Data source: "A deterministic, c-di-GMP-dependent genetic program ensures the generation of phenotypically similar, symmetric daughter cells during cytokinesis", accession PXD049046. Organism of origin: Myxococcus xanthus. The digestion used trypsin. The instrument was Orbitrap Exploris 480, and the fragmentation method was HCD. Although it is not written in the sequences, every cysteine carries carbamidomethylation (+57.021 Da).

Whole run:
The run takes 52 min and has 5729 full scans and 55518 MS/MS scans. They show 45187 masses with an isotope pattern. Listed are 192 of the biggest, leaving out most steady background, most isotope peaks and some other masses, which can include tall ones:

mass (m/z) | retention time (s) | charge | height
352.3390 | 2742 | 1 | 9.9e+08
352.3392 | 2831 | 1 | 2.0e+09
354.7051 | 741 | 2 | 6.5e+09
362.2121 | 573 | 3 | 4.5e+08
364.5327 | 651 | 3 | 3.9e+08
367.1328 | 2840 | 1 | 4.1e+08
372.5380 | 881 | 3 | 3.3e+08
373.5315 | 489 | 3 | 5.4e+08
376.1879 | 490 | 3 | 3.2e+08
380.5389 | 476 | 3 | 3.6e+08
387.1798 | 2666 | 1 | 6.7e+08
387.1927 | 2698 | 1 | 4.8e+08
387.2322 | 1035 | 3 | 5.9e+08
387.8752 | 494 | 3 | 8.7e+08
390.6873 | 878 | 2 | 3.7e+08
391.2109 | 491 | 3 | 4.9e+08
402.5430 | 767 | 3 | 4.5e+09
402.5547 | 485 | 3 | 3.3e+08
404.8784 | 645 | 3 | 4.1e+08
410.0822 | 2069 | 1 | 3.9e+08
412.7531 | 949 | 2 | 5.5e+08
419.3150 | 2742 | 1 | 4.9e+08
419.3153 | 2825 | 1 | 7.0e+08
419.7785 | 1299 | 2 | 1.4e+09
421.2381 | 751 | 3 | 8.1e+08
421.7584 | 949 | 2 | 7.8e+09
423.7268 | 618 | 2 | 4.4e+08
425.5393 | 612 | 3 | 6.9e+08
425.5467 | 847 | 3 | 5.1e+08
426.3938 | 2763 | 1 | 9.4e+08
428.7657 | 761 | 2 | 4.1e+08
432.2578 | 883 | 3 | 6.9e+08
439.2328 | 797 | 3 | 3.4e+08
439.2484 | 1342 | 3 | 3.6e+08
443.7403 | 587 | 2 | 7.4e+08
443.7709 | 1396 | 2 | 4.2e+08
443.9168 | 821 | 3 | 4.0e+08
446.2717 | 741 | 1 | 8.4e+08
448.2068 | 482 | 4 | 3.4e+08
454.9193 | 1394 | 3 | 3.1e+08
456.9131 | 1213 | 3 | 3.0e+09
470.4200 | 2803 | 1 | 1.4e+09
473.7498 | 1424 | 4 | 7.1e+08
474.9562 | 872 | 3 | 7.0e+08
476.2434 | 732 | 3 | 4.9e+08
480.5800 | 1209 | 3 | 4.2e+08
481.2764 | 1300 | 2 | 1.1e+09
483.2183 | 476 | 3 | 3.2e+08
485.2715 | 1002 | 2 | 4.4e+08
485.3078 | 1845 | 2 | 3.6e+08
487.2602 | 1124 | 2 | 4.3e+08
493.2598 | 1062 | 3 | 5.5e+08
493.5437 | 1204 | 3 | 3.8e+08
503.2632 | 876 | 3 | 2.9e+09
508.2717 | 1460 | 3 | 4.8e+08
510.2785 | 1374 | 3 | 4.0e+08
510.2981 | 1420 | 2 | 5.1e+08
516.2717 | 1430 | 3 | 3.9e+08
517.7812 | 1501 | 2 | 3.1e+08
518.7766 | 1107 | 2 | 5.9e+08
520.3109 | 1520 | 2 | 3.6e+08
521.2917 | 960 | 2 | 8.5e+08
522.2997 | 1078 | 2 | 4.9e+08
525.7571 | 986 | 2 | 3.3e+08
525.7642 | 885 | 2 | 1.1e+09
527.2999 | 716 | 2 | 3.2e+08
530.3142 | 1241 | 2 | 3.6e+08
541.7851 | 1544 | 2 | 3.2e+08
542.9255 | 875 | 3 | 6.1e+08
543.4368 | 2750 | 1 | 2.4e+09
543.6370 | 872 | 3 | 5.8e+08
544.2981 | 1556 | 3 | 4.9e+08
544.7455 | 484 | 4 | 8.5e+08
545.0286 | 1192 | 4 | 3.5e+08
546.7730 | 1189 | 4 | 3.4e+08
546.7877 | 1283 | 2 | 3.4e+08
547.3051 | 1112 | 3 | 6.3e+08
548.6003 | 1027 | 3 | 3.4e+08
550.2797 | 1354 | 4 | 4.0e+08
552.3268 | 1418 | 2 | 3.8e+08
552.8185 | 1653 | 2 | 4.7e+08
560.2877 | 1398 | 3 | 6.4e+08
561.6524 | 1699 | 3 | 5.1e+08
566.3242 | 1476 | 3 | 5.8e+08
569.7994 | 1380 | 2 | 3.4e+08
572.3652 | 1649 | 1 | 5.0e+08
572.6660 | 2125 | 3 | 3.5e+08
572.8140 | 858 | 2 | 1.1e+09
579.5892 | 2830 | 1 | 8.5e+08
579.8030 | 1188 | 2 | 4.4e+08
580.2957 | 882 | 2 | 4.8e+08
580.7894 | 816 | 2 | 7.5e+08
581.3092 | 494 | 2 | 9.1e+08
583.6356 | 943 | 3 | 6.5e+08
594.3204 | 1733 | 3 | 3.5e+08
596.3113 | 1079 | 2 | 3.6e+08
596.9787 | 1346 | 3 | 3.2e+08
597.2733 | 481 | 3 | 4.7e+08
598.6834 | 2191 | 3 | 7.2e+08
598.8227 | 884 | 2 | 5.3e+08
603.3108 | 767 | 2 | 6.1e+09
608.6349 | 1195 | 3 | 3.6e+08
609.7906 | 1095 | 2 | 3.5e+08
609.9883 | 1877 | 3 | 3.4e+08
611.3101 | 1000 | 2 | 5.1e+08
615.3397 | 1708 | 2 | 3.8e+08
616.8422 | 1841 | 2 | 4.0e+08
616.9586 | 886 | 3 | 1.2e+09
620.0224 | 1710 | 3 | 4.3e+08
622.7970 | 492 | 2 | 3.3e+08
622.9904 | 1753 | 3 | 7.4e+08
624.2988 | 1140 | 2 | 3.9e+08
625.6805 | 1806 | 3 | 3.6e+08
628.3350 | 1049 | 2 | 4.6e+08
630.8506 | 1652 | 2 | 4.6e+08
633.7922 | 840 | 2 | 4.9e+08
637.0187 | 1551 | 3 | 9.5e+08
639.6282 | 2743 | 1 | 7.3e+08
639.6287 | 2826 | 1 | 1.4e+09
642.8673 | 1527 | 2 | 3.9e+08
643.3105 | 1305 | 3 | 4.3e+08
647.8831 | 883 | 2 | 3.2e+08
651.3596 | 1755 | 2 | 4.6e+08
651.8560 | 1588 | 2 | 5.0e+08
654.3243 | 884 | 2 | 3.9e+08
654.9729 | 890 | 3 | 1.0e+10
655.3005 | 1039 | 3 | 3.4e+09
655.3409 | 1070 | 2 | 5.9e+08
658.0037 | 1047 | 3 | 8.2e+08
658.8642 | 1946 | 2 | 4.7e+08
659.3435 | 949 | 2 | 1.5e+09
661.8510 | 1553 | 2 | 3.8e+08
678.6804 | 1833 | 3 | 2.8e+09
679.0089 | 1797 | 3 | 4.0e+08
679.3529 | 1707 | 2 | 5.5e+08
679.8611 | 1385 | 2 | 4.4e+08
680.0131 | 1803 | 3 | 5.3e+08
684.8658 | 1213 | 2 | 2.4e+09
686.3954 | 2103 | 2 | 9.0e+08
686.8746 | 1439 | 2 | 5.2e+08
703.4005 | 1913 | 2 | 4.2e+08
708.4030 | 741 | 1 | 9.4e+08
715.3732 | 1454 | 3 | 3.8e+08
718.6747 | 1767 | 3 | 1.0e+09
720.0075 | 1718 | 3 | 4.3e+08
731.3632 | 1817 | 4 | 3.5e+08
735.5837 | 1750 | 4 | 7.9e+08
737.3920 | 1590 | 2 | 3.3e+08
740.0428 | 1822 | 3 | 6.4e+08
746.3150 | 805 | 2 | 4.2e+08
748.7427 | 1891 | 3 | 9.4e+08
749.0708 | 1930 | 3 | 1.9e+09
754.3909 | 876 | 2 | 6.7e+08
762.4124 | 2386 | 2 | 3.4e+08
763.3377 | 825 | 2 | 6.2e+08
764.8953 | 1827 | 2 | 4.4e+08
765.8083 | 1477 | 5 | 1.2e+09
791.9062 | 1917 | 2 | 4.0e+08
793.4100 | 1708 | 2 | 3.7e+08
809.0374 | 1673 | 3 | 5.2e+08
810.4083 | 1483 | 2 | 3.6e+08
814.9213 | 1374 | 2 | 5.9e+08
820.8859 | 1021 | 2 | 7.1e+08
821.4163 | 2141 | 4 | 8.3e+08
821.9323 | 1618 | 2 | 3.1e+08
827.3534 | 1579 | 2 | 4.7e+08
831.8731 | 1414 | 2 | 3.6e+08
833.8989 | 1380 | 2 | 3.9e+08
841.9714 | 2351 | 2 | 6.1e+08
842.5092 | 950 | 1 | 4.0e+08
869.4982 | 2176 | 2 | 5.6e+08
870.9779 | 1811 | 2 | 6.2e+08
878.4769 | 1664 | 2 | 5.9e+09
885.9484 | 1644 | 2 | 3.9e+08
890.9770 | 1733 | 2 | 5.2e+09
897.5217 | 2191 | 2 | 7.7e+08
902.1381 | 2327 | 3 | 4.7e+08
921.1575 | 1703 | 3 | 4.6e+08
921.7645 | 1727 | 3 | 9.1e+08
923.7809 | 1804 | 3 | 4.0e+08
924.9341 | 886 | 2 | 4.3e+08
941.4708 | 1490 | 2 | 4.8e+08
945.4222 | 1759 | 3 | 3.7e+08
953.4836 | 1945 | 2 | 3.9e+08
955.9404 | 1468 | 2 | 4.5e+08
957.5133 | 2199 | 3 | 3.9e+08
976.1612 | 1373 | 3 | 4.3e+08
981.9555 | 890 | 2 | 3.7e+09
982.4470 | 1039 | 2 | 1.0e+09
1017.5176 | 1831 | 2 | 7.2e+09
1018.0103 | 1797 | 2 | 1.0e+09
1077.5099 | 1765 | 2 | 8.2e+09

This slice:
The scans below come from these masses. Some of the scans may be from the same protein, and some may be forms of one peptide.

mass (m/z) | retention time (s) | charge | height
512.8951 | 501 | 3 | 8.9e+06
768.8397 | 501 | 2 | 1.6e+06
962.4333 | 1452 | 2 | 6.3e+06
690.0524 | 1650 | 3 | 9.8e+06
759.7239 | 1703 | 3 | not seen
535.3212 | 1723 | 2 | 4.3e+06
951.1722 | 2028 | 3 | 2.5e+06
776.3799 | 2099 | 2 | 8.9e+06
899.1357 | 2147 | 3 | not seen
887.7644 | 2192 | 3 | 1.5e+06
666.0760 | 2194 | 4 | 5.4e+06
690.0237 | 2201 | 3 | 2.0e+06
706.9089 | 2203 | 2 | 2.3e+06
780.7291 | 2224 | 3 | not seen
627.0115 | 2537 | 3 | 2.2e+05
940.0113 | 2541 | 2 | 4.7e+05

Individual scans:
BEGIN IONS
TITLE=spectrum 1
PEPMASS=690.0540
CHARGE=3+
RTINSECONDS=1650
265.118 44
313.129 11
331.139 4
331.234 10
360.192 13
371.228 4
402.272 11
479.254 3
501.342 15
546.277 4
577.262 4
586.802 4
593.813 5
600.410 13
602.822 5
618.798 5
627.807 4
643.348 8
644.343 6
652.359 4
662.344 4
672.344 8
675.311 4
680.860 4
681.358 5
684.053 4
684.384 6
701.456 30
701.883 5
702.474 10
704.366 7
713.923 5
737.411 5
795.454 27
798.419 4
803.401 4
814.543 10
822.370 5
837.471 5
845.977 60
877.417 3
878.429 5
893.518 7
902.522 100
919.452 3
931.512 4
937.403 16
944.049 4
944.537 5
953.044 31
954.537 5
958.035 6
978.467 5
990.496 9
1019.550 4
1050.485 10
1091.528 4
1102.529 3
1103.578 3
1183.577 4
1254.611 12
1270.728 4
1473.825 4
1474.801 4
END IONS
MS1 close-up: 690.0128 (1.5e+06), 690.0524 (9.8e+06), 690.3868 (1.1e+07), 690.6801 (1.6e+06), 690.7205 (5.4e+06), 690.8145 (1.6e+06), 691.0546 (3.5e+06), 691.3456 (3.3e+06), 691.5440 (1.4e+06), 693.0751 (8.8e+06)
Putative IDs:
- YTLTYRPSGSGALTVVALAK	99%
Source protein: Lipoprotein (MXAN_2277, Q1DA25)
What each peak is: b(2) 265.118, y(3) 331.234, b(3)-H2O 360.192, internal-TVVA 371.228, y(4) 402.272, b(4) 479.254, y(5) 501.342, y(6) 600.410, b(12)(2+) 627.807, prec-H2O(3+) 684.053, prec-NH3(3+) 684.384, y(7) 701.456, y(15)(2+) 713.923, y(16)(2+) 795.454, b(6) 798.419, y(8) 814.543, y(17)-NH3(2+) 837.471, y(17)(2+) 845.977, y(18)-H2O(2+) 893.518, y(18)(2+) 902.522, y(19)-NH3(2+) 944.537, y(19)(2+) 953.044, b(11) 1183.577, b(12) 1254.611, y(14) 1270.728

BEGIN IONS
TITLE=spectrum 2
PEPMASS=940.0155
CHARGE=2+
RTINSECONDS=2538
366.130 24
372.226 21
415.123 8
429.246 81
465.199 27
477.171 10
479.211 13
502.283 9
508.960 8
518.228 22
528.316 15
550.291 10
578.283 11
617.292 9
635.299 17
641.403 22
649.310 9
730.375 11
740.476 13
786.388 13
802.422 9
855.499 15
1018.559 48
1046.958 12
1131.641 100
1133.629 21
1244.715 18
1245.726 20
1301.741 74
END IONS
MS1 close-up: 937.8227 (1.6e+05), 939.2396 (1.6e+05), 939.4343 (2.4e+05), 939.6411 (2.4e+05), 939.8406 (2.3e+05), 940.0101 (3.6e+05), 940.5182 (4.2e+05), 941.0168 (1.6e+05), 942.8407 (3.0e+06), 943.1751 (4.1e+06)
Putative IDs:
- VSYDLGILYDVLVGPQK	99%
Source protein: Lipoprotein (MXAN_2277, Q1DA25)
What each peak is: internal-SYD 366.130, y(3) 372.226, y(4) 429.246, b(4) 465.199, internal-SYDL 479.211, y(5) 528.316, a(5) 550.291, b(5) 578.283, b(6)-H2O 617.292, b(6) 635.299, y(6) 641.403, b(7)-H2O 730.375, y(7) 740.476, y(8) 855.499, y(9) 1018.559, y(10) 1131.641, y(11) 1244.715, y(11) isotope 1245.726, y(12) 1301.741

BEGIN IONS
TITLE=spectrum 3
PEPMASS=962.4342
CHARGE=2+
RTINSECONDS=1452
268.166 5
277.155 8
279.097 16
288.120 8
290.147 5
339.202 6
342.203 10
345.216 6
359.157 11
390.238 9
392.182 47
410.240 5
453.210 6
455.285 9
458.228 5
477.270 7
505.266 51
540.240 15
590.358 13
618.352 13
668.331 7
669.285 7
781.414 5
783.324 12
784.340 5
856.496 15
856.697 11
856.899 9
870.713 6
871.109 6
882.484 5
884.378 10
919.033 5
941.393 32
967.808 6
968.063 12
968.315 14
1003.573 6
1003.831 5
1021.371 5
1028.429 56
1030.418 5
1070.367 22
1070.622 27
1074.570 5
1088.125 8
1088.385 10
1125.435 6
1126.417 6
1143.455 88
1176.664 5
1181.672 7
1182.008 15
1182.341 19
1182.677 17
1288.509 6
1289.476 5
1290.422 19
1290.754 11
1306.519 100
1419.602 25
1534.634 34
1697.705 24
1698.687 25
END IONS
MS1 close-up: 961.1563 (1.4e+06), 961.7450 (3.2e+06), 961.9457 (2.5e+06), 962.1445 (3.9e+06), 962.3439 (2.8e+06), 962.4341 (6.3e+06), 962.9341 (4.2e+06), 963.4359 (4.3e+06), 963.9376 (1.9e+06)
Putative IDs:
- LLYDLYDSGTNESYDR	99%
Source protein: Lipoprotein (MXAN_2277, Q1DA25)
What each peak is: internal-LY 277.155, internal-YD 279.097, y(2) 290.147, b(3) 390.238, internal-LYD 392.182, y(3) 453.210, a(4) 477.270, b(4) 505.266, y(4) 540.240, a(5) 590.358, b(5) 618.352, y(5) 669.285, b(6) 781.414, y(6) 783.324, y(7) 884.378, y(8) 941.393, y(9) 1028.429, y(10)-H2O 1125.435, y(10)-NH3 1126.417, y(10) 1143.455, y(11)-H2O 1288.509, y(11) 1306.519, y(12) 1419.602, y(13) 1534.634, y(14) 1697.705

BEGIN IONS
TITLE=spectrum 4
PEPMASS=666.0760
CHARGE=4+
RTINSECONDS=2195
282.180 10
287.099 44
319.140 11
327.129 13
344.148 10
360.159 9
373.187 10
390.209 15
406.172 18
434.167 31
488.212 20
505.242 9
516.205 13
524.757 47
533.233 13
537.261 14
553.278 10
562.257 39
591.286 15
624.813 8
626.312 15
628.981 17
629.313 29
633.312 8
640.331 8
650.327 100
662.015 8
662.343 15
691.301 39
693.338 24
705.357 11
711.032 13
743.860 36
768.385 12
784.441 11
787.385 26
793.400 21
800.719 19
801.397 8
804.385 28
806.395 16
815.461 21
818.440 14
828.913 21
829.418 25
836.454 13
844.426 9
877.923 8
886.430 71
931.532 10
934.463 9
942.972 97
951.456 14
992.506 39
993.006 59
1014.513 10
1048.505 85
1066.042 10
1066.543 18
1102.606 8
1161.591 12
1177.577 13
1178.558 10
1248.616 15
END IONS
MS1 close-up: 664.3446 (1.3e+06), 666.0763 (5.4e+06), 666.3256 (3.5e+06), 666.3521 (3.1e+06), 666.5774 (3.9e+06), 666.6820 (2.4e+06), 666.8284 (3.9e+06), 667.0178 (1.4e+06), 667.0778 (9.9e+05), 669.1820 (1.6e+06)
Putative IDs:
- MIDGNFVIDAVTHAYNLHPTNYR	99%
Source protein: Amidohydrolase family protein (MXAN_0094, Q1DG46)
What each peak is: internal-DGN 287.099, internal-GNF 319.140, b(3) 360.159, internal-DGNF 434.167, y(4) 553.278, y(15)(3+) 591.286, y(10)(2+) 624.813, y(16)(3+) 628.981, y(16)(3+) isotope 629.313, y(5) 650.327, y(17)(3+) 662.015, y(11)(2+) 693.338, y(18)(3+) 711.032, y(12)(2+) 743.860, y(6) 787.385, y(13)(2+) 793.400, y(21)(3+) 806.395, y(14)(2+) 828.913, y(14)(2+) isotope 829.418, y(15)-NH3(2+) 877.923, y(15)(2+) 886.430, y(16)-NH3(2+) 934.463, y(16)(2+) 942.972, y(17)(2+) 992.506, y(17)(2+) isotope 993.006, y(8) 1014.513, y(18)(2+) 1066.042, y(18)(2+) isotope 1066.543, y(9) 1177.577, y(10) 1248.616
Likely co-fragmented peptide: LSVPDNPIIPFIEGDGTGR [z=3] - y(4) 390.209, y(6) 562.257, b(6) 626.312, y(7) 691.301, y(8) 804.385, b(8) 836.454, y(9) 951.456, y(10) 1048.505, y(11) 1161.591

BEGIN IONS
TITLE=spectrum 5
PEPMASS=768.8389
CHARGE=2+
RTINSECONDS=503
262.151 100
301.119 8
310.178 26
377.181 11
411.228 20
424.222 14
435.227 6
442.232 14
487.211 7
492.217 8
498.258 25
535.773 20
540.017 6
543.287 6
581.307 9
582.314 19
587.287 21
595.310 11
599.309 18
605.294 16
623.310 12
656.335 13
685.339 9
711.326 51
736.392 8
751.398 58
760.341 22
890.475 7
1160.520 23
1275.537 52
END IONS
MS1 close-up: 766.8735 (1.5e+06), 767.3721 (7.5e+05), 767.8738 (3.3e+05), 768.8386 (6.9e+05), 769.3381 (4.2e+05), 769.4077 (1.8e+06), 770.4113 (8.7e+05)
Putative IDs:
- DGQMTVQREDDSR	90%
Source protein: Large ribosomal subunit protein uL6 (rplF, Q1D760)
What each peak is: y(2) 262.151, b(3) 301.119, y(3) 377.181, y(4) 492.217, y(12)(2+) 711.326, b(7) 760.341, b(10) 1160.520, b(11) 1275.537

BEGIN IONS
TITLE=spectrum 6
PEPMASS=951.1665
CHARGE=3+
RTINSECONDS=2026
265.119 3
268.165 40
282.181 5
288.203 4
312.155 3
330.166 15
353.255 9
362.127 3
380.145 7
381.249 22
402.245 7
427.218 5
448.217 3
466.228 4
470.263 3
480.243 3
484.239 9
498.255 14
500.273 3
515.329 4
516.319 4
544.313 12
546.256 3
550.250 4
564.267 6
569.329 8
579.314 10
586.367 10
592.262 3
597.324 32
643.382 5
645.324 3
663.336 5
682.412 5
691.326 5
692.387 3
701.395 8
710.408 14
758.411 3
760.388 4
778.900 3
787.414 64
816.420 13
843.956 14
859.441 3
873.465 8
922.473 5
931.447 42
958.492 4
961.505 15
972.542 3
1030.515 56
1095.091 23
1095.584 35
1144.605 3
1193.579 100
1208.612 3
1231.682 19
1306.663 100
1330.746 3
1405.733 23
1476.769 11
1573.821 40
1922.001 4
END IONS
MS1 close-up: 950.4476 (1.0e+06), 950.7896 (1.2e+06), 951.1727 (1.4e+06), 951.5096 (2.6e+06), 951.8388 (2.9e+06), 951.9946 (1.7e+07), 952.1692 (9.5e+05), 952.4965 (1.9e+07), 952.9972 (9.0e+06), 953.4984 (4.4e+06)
Putative IDs:
- AIYTDVPGIPYTTEVPLVGGLDYNKR	90%
Source protein: Lipoprotein (MXAN_2277, Q1DA25)
What each peak is: b(5)-H2O 546.256, b(5) 564.267, b(6)-H2O 645.324, b(6) 663.336, b(7) 760.388, y(8) 922.473, y(17)(2+) 961.505, y(20)(2+) 1095.091, y(20)(2+) isotope 1095.584, y(11) 1231.682, y(12) 1330.746, y(17) 1922.001

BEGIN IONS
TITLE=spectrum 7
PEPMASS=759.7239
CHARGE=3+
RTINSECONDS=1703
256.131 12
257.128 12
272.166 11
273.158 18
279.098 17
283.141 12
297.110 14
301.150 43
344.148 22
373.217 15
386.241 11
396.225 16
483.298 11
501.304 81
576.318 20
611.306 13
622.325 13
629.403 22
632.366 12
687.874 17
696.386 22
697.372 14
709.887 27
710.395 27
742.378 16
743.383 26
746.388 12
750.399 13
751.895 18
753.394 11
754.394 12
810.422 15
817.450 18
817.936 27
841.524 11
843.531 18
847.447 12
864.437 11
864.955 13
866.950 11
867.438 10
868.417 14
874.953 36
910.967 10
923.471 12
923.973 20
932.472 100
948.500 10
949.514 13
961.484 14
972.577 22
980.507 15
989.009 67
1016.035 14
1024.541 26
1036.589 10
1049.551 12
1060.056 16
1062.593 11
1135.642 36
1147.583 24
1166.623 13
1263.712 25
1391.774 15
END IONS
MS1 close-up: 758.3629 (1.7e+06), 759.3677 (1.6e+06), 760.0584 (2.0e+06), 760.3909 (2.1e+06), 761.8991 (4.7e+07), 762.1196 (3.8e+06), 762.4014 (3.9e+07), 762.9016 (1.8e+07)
Putative IDs:
- GTAALDDLEQQYETLKPSGLK	99%
Source protein: Amidohydrolase family protein (MXAN_0094, Q1DG46)
What each peak is: internal-QQ 257.128, a(4) 273.158, b(4)-H2O 283.141, b(4) 301.150, internal-LDD 344.148, y(4)-H2O 386.241, b(5)-H2O 396.225, y(5)-H2O 483.298, y(5) 501.304, y(6) 629.403, y(11)(2+) 632.366, y(12)-NH3(2+) 687.874, y(12)(2+) 696.386, y(13)-H2O(2+) 751.895, y(14)(2+) 817.450, y(8) 843.531, b(9)-H2O 868.417, y(15)(2+) 874.953, y(16)-H2O(2+) 923.471, y(16)-NH3(2+) 923.973, y(16)(2+) 932.472, y(9) 972.577, y(17)-NH3(2+) 980.507, y(17)(2+) 989.009, y(18)-NH3(2+) 1016.035, y(18)(2+) 1024.541, y(19)(2+) 1060.056, y(10) 1135.642, y(11) 1263.712, y(12) 1391.774

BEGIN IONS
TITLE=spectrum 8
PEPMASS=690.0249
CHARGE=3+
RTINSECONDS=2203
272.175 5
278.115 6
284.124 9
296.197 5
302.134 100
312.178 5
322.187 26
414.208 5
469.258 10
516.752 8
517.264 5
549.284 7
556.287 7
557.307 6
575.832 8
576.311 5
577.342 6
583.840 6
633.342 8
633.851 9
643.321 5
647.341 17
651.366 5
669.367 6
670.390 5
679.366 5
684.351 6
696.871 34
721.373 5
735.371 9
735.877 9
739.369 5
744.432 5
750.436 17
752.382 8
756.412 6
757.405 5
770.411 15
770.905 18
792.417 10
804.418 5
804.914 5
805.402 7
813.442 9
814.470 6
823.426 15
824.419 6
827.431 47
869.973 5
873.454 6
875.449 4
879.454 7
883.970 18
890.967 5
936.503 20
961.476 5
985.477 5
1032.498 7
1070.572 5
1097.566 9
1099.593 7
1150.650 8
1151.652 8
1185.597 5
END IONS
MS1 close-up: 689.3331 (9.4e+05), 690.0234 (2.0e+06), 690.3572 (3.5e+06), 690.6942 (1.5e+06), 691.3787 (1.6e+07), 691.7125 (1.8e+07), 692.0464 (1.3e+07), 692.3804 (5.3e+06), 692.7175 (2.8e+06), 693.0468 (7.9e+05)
Putative IDs:
- AIHFSLGFSHPVVFNLPEG	99%
Source protein: Large ribosomal subunit protein uL6 (rplF, Q1D760)
What each peak is: y(3)-H2O 284.124, internal-PVV 296.197, y(3) 302.134, b(3) 322.187, b(4) 469.258, b(10)(2+) 549.284, b(5) 556.287, internal-PVVFN 557.307, b(12)(2+) 647.341, b(6)-H2O 651.366, b(6) 669.367, internal-PVVFNL 670.390, prec-NH3(3+) 684.351, b(13)(2+) 696.871, b(14)(2+) 770.411, b(15)(2+) 827.431, b(8) 873.454, b(16)-NH3(2+) 875.449, b(16)(2+) 883.970, b(10) 1097.566

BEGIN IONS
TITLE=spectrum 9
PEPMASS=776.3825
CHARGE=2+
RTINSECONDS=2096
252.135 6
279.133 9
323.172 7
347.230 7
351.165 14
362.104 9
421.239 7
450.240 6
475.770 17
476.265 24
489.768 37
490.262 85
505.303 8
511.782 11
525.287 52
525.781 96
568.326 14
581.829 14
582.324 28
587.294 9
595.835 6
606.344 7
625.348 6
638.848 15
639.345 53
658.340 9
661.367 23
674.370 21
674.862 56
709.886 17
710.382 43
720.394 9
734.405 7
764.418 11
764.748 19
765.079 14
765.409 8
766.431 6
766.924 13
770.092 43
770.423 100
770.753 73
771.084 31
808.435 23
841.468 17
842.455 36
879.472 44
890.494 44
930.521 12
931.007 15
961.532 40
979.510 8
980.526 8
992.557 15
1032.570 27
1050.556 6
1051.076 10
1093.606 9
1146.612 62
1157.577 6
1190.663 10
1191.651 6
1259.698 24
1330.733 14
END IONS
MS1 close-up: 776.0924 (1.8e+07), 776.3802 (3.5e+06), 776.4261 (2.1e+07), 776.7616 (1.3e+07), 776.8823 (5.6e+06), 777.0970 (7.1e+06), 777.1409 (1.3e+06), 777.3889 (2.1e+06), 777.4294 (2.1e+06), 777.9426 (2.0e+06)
Putative IDs:
- MDDPTIAFPLFER	90%
Source protein: Amidohydrolase family protein (MXAN_0094, Q1DG46)
What each peak is: b(3) 362.104, y(10)(2+) 595.835, y(5) 661.367, y(6) 808.435, y(7) 879.472, y(8) 992.557, y(9) 1093.606, y(10) 1190.663
Likely co-fragmented peptide: QPAAVHALAHAINAALGNTGTTVK [z=3] - y(3) 347.230, y(6) 606.344, y(7) 720.394, y(9) 890.494, y(10) 961.532, y(11) 1032.570, y(12) 1146.612, y(13) 1259.698, y(14) 1330.733

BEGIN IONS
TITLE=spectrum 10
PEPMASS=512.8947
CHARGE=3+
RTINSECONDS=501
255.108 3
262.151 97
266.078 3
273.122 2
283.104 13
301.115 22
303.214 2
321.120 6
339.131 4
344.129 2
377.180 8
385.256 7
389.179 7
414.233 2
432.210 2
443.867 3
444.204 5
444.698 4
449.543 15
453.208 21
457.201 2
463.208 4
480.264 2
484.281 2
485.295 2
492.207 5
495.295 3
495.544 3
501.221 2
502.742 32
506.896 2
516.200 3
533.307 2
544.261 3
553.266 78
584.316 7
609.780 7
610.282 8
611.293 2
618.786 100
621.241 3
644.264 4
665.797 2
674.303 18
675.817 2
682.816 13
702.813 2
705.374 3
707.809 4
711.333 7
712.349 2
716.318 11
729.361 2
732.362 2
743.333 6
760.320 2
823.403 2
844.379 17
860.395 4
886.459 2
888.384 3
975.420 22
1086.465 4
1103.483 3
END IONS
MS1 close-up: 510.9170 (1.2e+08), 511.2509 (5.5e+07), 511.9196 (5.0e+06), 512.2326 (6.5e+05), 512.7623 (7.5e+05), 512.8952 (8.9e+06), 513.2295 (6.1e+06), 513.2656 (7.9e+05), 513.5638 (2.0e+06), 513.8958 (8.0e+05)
Same neutral mass as scan 5, at another charge and at about the same time. Shared peaks include scan 5's b(3), y(2), y(3), y(4) and y(12)(2+).
Putative IDs:
- DGQMTVQREDDSR	99%
Source protein: Large ribosomal subunit protein uL6 (rplF, Q1D760)
What each peak is: y(2) 262.151, a(3) 273.122, b(3)-H2O 283.104, b(3) 301.115, y(3) 377.180, y(6)(2+) 389.179, y(7)-H2O(2+) 444.204, y(7)-NH3(2+) 444.698, y(7)(2+) 453.208, y(4) 492.207, y(8)(2+) 502.742, prec-H2O(3+) 506.896, y(9)-H2O(2+) 544.261, y(9)(2+) 553.266, y(10)-H2O(2+) 609.780, y(10)-H2O(2+) isotope 610.282, y(10)(2+) 618.786, y(11)-NH3(2+) 674.303, y(11)(2+) 682.816, y(12)-NH3(2+) 702.813, y(12)(2+) 711.333, y(7)-NH3 888.384

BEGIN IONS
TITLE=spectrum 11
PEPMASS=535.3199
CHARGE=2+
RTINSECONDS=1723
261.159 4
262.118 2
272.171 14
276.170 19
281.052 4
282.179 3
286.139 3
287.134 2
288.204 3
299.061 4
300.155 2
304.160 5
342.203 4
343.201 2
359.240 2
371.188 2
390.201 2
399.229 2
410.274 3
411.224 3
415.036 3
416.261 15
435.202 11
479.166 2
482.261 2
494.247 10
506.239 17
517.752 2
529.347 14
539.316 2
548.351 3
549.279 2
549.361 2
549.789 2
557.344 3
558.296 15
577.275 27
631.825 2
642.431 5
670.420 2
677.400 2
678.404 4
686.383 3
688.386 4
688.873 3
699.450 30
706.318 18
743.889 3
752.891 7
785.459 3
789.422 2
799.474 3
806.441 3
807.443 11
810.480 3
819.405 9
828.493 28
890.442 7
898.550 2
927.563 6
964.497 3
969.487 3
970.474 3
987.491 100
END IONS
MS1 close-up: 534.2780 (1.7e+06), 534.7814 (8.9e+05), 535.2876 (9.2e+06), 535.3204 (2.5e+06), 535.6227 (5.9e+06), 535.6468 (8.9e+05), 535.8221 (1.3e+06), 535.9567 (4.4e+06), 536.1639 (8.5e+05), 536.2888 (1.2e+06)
Putative IDs:
- AAVEGLLGALR	99%
Source protein: Phenylalanine--tRNA ligase beta subunit (pheT, A0A7Y4MQ51)
What each peak is: internal-VEG 286.139, y(2) 288.204, internal-AVE 300.155, y(3) 359.240, b(4) 371.188, y(4) 416.261, y(5) 529.347, y(6) 642.431, y(7) 699.450, y(8)-H2O 810.480, y(8) 828.493, y(9) 927.563
Likely co-fragmented peptide: VELFKPALEAAMER [z=3] - y(2) 304.160, b(3) 342.203, y(3) 435.202, y(4) 506.239, y(5) 577.275, y(6) 706.318, b(7) 785.459, y(7) 819.405, y(8) 890.442, y(9) 987.491

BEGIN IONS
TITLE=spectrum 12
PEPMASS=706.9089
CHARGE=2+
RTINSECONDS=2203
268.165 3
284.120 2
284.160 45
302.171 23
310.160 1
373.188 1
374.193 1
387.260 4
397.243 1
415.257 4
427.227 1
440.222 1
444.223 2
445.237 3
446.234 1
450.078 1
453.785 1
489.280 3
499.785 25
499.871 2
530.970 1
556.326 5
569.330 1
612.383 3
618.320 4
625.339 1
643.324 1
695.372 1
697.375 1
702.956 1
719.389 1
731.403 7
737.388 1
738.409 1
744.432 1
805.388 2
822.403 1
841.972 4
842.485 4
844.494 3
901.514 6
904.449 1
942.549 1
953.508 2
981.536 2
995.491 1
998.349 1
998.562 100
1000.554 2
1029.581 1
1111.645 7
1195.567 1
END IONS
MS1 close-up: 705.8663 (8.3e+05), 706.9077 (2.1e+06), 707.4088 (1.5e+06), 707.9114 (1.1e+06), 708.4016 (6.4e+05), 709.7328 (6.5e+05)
Putative IDs:
- TSLLPGLLENLSR	99%
Source protein: Phenylalanine--tRNA ligase beta subunit (pheT, A0A7Y4MQ51)
What each peak is: internal-LPG 268.165, b(3)-H2O 284.160, b(3) 302.171, a(4) 387.260, b(4)-H2O 397.243, b(4) 415.257, y(4) 489.280, y(9)(2+) 499.785, y(10)(2+) 556.326, b(6) 569.330, y(5) 618.320, y(6) 731.403, y(7) 844.494, y(8) 901.514, y(9)-NH3 981.536, y(9) 998.562, y(10) 1111.645

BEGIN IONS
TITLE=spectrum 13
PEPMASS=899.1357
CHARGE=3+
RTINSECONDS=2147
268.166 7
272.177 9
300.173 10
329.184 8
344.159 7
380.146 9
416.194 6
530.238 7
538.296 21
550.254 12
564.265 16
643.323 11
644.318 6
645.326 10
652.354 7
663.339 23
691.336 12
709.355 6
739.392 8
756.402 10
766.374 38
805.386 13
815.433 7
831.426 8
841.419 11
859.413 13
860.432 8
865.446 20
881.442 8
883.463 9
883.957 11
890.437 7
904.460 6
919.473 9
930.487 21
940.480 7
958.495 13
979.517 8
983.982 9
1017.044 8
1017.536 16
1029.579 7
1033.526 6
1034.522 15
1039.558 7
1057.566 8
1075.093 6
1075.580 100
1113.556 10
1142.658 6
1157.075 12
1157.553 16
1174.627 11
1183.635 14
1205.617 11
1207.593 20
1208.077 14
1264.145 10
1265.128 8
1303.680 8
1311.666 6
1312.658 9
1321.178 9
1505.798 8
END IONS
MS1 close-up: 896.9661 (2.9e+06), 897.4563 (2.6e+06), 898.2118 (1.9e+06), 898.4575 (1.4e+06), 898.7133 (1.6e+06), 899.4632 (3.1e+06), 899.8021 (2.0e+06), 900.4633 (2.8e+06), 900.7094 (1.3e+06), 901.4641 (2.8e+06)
Compared with scan 6, this peptide measures about 156.09 Da lighter. The peaks in common include that scan's b(5) and b(6). Shifted by that mass, divided by the ion's charge: that scan's y(8) to 766.374 (y(7) here), y(11) to 1075.580 (y(10) here), y(12) to 1174.627 (y(11) here), y(17)(2+) to 883.463 (y(16)(2+) here), y(20)(2+) to 1017.044 (y(19)(2+) here).
Putative IDs:
- AIYTDVPGIPYTTEVPLVGGLDYNK	90%
Source protein: Lipoprotein (MXAN_2277, Q1DA25)
What each peak is: internal-PGI 268.166, internal-YTD 380.146, y(10)(2+) 538.296, b(5) 564.265, b(6)-H2O 645.326, y(12)(2+) 652.354, b(6) 663.339, y(6)-H2O 691.336, y(6) 709.355, y(7) 766.374, y(8) 865.446, y(16)(2+) 883.463, b(9) 930.487, y(19)(2+) 1017.044, y(10)-H2O 1057.566, y(10) 1075.580, y(11) 1174.627, y(12) 1303.680, y(24)(2+) 1312.658, y(14) 1505.798

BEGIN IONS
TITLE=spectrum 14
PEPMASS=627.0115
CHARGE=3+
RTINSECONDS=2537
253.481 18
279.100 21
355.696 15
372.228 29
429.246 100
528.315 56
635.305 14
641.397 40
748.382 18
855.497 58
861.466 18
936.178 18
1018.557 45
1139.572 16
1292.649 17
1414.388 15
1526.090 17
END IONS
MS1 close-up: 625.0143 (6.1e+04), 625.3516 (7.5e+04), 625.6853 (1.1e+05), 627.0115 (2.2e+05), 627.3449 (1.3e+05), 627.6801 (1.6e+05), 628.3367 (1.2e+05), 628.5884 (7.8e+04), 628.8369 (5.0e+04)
The same neutral mass as scan 2, in a different charge state and at about the same time. Recurring here: scan 2's b(6), y(3), y(4), y(5), y(6), y(8) and y(9).
Putative IDs:
- VSYDLGILYDVLVGPQK	99%
Source protein: Lipoprotein (MXAN_2277, Q1DA25)
What each peak is: internal-YD 279.100, y(3) 372.228, y(4) 429.246, y(5) 528.315, b(6) 635.305, y(6) 641.397, b(7) 748.382, y(8) 855.497, b(8) 861.466, y(9) 1018.557, b(10) 1139.572

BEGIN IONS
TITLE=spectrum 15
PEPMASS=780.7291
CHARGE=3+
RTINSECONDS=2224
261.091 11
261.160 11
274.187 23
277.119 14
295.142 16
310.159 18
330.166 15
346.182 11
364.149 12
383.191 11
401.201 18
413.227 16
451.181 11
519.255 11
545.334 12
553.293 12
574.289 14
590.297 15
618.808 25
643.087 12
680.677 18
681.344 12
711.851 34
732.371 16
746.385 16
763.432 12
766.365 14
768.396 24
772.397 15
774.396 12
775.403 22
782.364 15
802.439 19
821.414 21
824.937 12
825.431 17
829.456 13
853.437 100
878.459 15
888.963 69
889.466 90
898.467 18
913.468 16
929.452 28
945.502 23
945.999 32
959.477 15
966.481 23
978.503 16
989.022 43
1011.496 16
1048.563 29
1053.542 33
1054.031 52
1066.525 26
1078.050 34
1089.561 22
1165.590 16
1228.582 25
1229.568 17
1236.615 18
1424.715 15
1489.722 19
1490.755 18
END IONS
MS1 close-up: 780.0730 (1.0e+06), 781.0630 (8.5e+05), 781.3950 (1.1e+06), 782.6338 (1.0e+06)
Putative IDs:
- YAESLAGLIWGLHSGLSGDTHR	99%
Source protein: Amidohydrolase family protein (MXAN_0094, Q1DG46)
What each peak is: internal-ESL 330.166, b(3) 364.149, internal-AESL 401.201, y(3) 413.227, b(4) 451.181, y(11)(2+) 590.297, y(12)(2+) 618.808, y(13)(2+) 711.851, y(14)(2+) 768.396, y(15)(2+) 824.937, y(15)(2+) isotope 825.431, y(16)(2+) 853.437, b(17)(2+) 878.459, y(17)(2+) 888.963, y(17)(2+) isotope 889.466, y(9) 929.452, y(18)(2+) 945.502, y(18)(2+) isotope 945.999, y(19)(2+) 989.022, y(20)(2+) 1053.542, y(12) 1236.615

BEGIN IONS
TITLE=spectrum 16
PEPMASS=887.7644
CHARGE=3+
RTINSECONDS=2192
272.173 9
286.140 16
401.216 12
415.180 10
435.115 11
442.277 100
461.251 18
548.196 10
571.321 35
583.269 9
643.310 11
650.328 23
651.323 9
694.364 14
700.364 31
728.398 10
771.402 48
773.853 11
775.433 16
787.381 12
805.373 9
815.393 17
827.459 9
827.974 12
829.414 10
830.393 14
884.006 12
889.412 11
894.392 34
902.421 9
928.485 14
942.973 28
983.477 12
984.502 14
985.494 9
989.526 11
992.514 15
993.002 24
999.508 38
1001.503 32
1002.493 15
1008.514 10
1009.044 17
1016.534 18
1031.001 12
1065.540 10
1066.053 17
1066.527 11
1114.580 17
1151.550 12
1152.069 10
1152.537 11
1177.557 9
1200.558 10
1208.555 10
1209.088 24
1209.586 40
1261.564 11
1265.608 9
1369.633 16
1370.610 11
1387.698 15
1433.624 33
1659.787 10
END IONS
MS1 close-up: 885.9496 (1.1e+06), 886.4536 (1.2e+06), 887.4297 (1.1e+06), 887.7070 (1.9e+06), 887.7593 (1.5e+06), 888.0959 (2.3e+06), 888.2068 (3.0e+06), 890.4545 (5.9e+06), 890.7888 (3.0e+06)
The same neutral mass as scan 4, at another charge and at about the same time. Shared peaks include that scan's y(5), y(6), y(9), y(16)(2+), y(17)(2+) and y(18)(2+).
Putative IDs:
- MIDGNFVIDAVTHAYNLHPTNYR	90%
Source protein: Amidohydrolase family protein (MXAN_0094, Q1DG46)
What each peak is: y(5) 650.328, y(6) 787.381, b(15)-H2O(2+) 815.393, y(16)(2+) 942.973, y(17)(2+) 992.514, y(18)(2+) 1066.053, y(20)(2+) 1151.550, y(9) 1177.557, y(21)-NH3(2+) 1200.558, y(21)(2+) 1209.088, y(21)(2+) isotope 1209.586, y(22)(2+) 1265.608
Likely co-fragmented peptide: SVIGDEPFGVLLGDDM[Oxidation]IDAEEPGIR [z=3] - y(4) 442.277, y(5) 571.321, y(6) 700.364, y(7) 771.402, b(9) 902.421, y(9) 999.508, b(11) 1114.580, y(13) 1433.624, y(15) 1659.787

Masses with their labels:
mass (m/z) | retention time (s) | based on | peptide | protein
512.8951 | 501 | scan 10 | DGQMTVQREDDSR | rplF
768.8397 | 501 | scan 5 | DGQMTVQREDDSR | rplF
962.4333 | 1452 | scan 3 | LLYDLYDSGTNESYDR | Lipoprotein (Q1DA25)
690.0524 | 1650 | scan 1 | YTLTYRPSGSGALTVVALAK | Lipoprotein (Q1DA25)
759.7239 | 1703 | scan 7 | GTAALDDLEQQYETLKPSGLK | Amidohydrolase family protein (Q1DG46)
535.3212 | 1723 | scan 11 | AAVEGLLGALR | pheT
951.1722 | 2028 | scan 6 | AIYTDVPGIPYTTEVPLVGGLDYNKR | Lipoprotein (Q1DA25)
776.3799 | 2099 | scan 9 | MDDPTIAFPLFER | Amidohydrolase family protein (Q1DG46)
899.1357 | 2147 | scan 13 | AIYTDVPGIPYTTEVPLVGGLDYNK | Lipoprotein (Q1DA25)
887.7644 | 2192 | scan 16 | MIDGNFVIDAVTHAYNLHPTNYR | Amidohydrolase family protein (Q1DG46)
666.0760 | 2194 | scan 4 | MIDGNFVIDAVTHAYNLHPTNYR | Amidohydrolase family protein (Q1DG46)
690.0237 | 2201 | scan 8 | AIHFSLGFSHPVVFNLPEG | rplF
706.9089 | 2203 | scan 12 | TSLLPGLLENLSR | pheT
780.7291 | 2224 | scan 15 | YAESLAGLIWGLHSGLSGDTHR | Amidohydrolase family protein (Q1DG46)
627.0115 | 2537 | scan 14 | VSYDLGILYDVLVGPQK | Lipoprotein (Q1DA25)
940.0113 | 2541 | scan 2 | VSYDLGILYDVLVGPQK | Lipoprotein (Q1DA25)

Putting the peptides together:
- Scans 1, 2, 3, 6, 13 and 14: 5 peptides of Lipoprotein (MXAN_2277, Q1DA25). These scans cover residues 115-134, 354-386 and 437-462 of its 547 residues.
- Scans 4, 7, 9, 15 and 16: 4 peptides of Amidohydrolase family protein (MXAN_0094, Q1DG46). These scans cover residues 1-23, 27-48, 120-140 and 158-170 of its 358 residues.
- Scans 5, 8 and 10: 2 peptides of Large ribosomal subunit protein uL6 (rplF, Q1D760). These scans cover residues 47-59 and 102-120 of its 188 residues.
- Scans 11 and 12: 2 peptides of Phenylalanine--tRNA ligase beta subunit (pheT, A0A7Y4MQ51). These scans cover residues 559-571 and 637-647 of its 815 residues.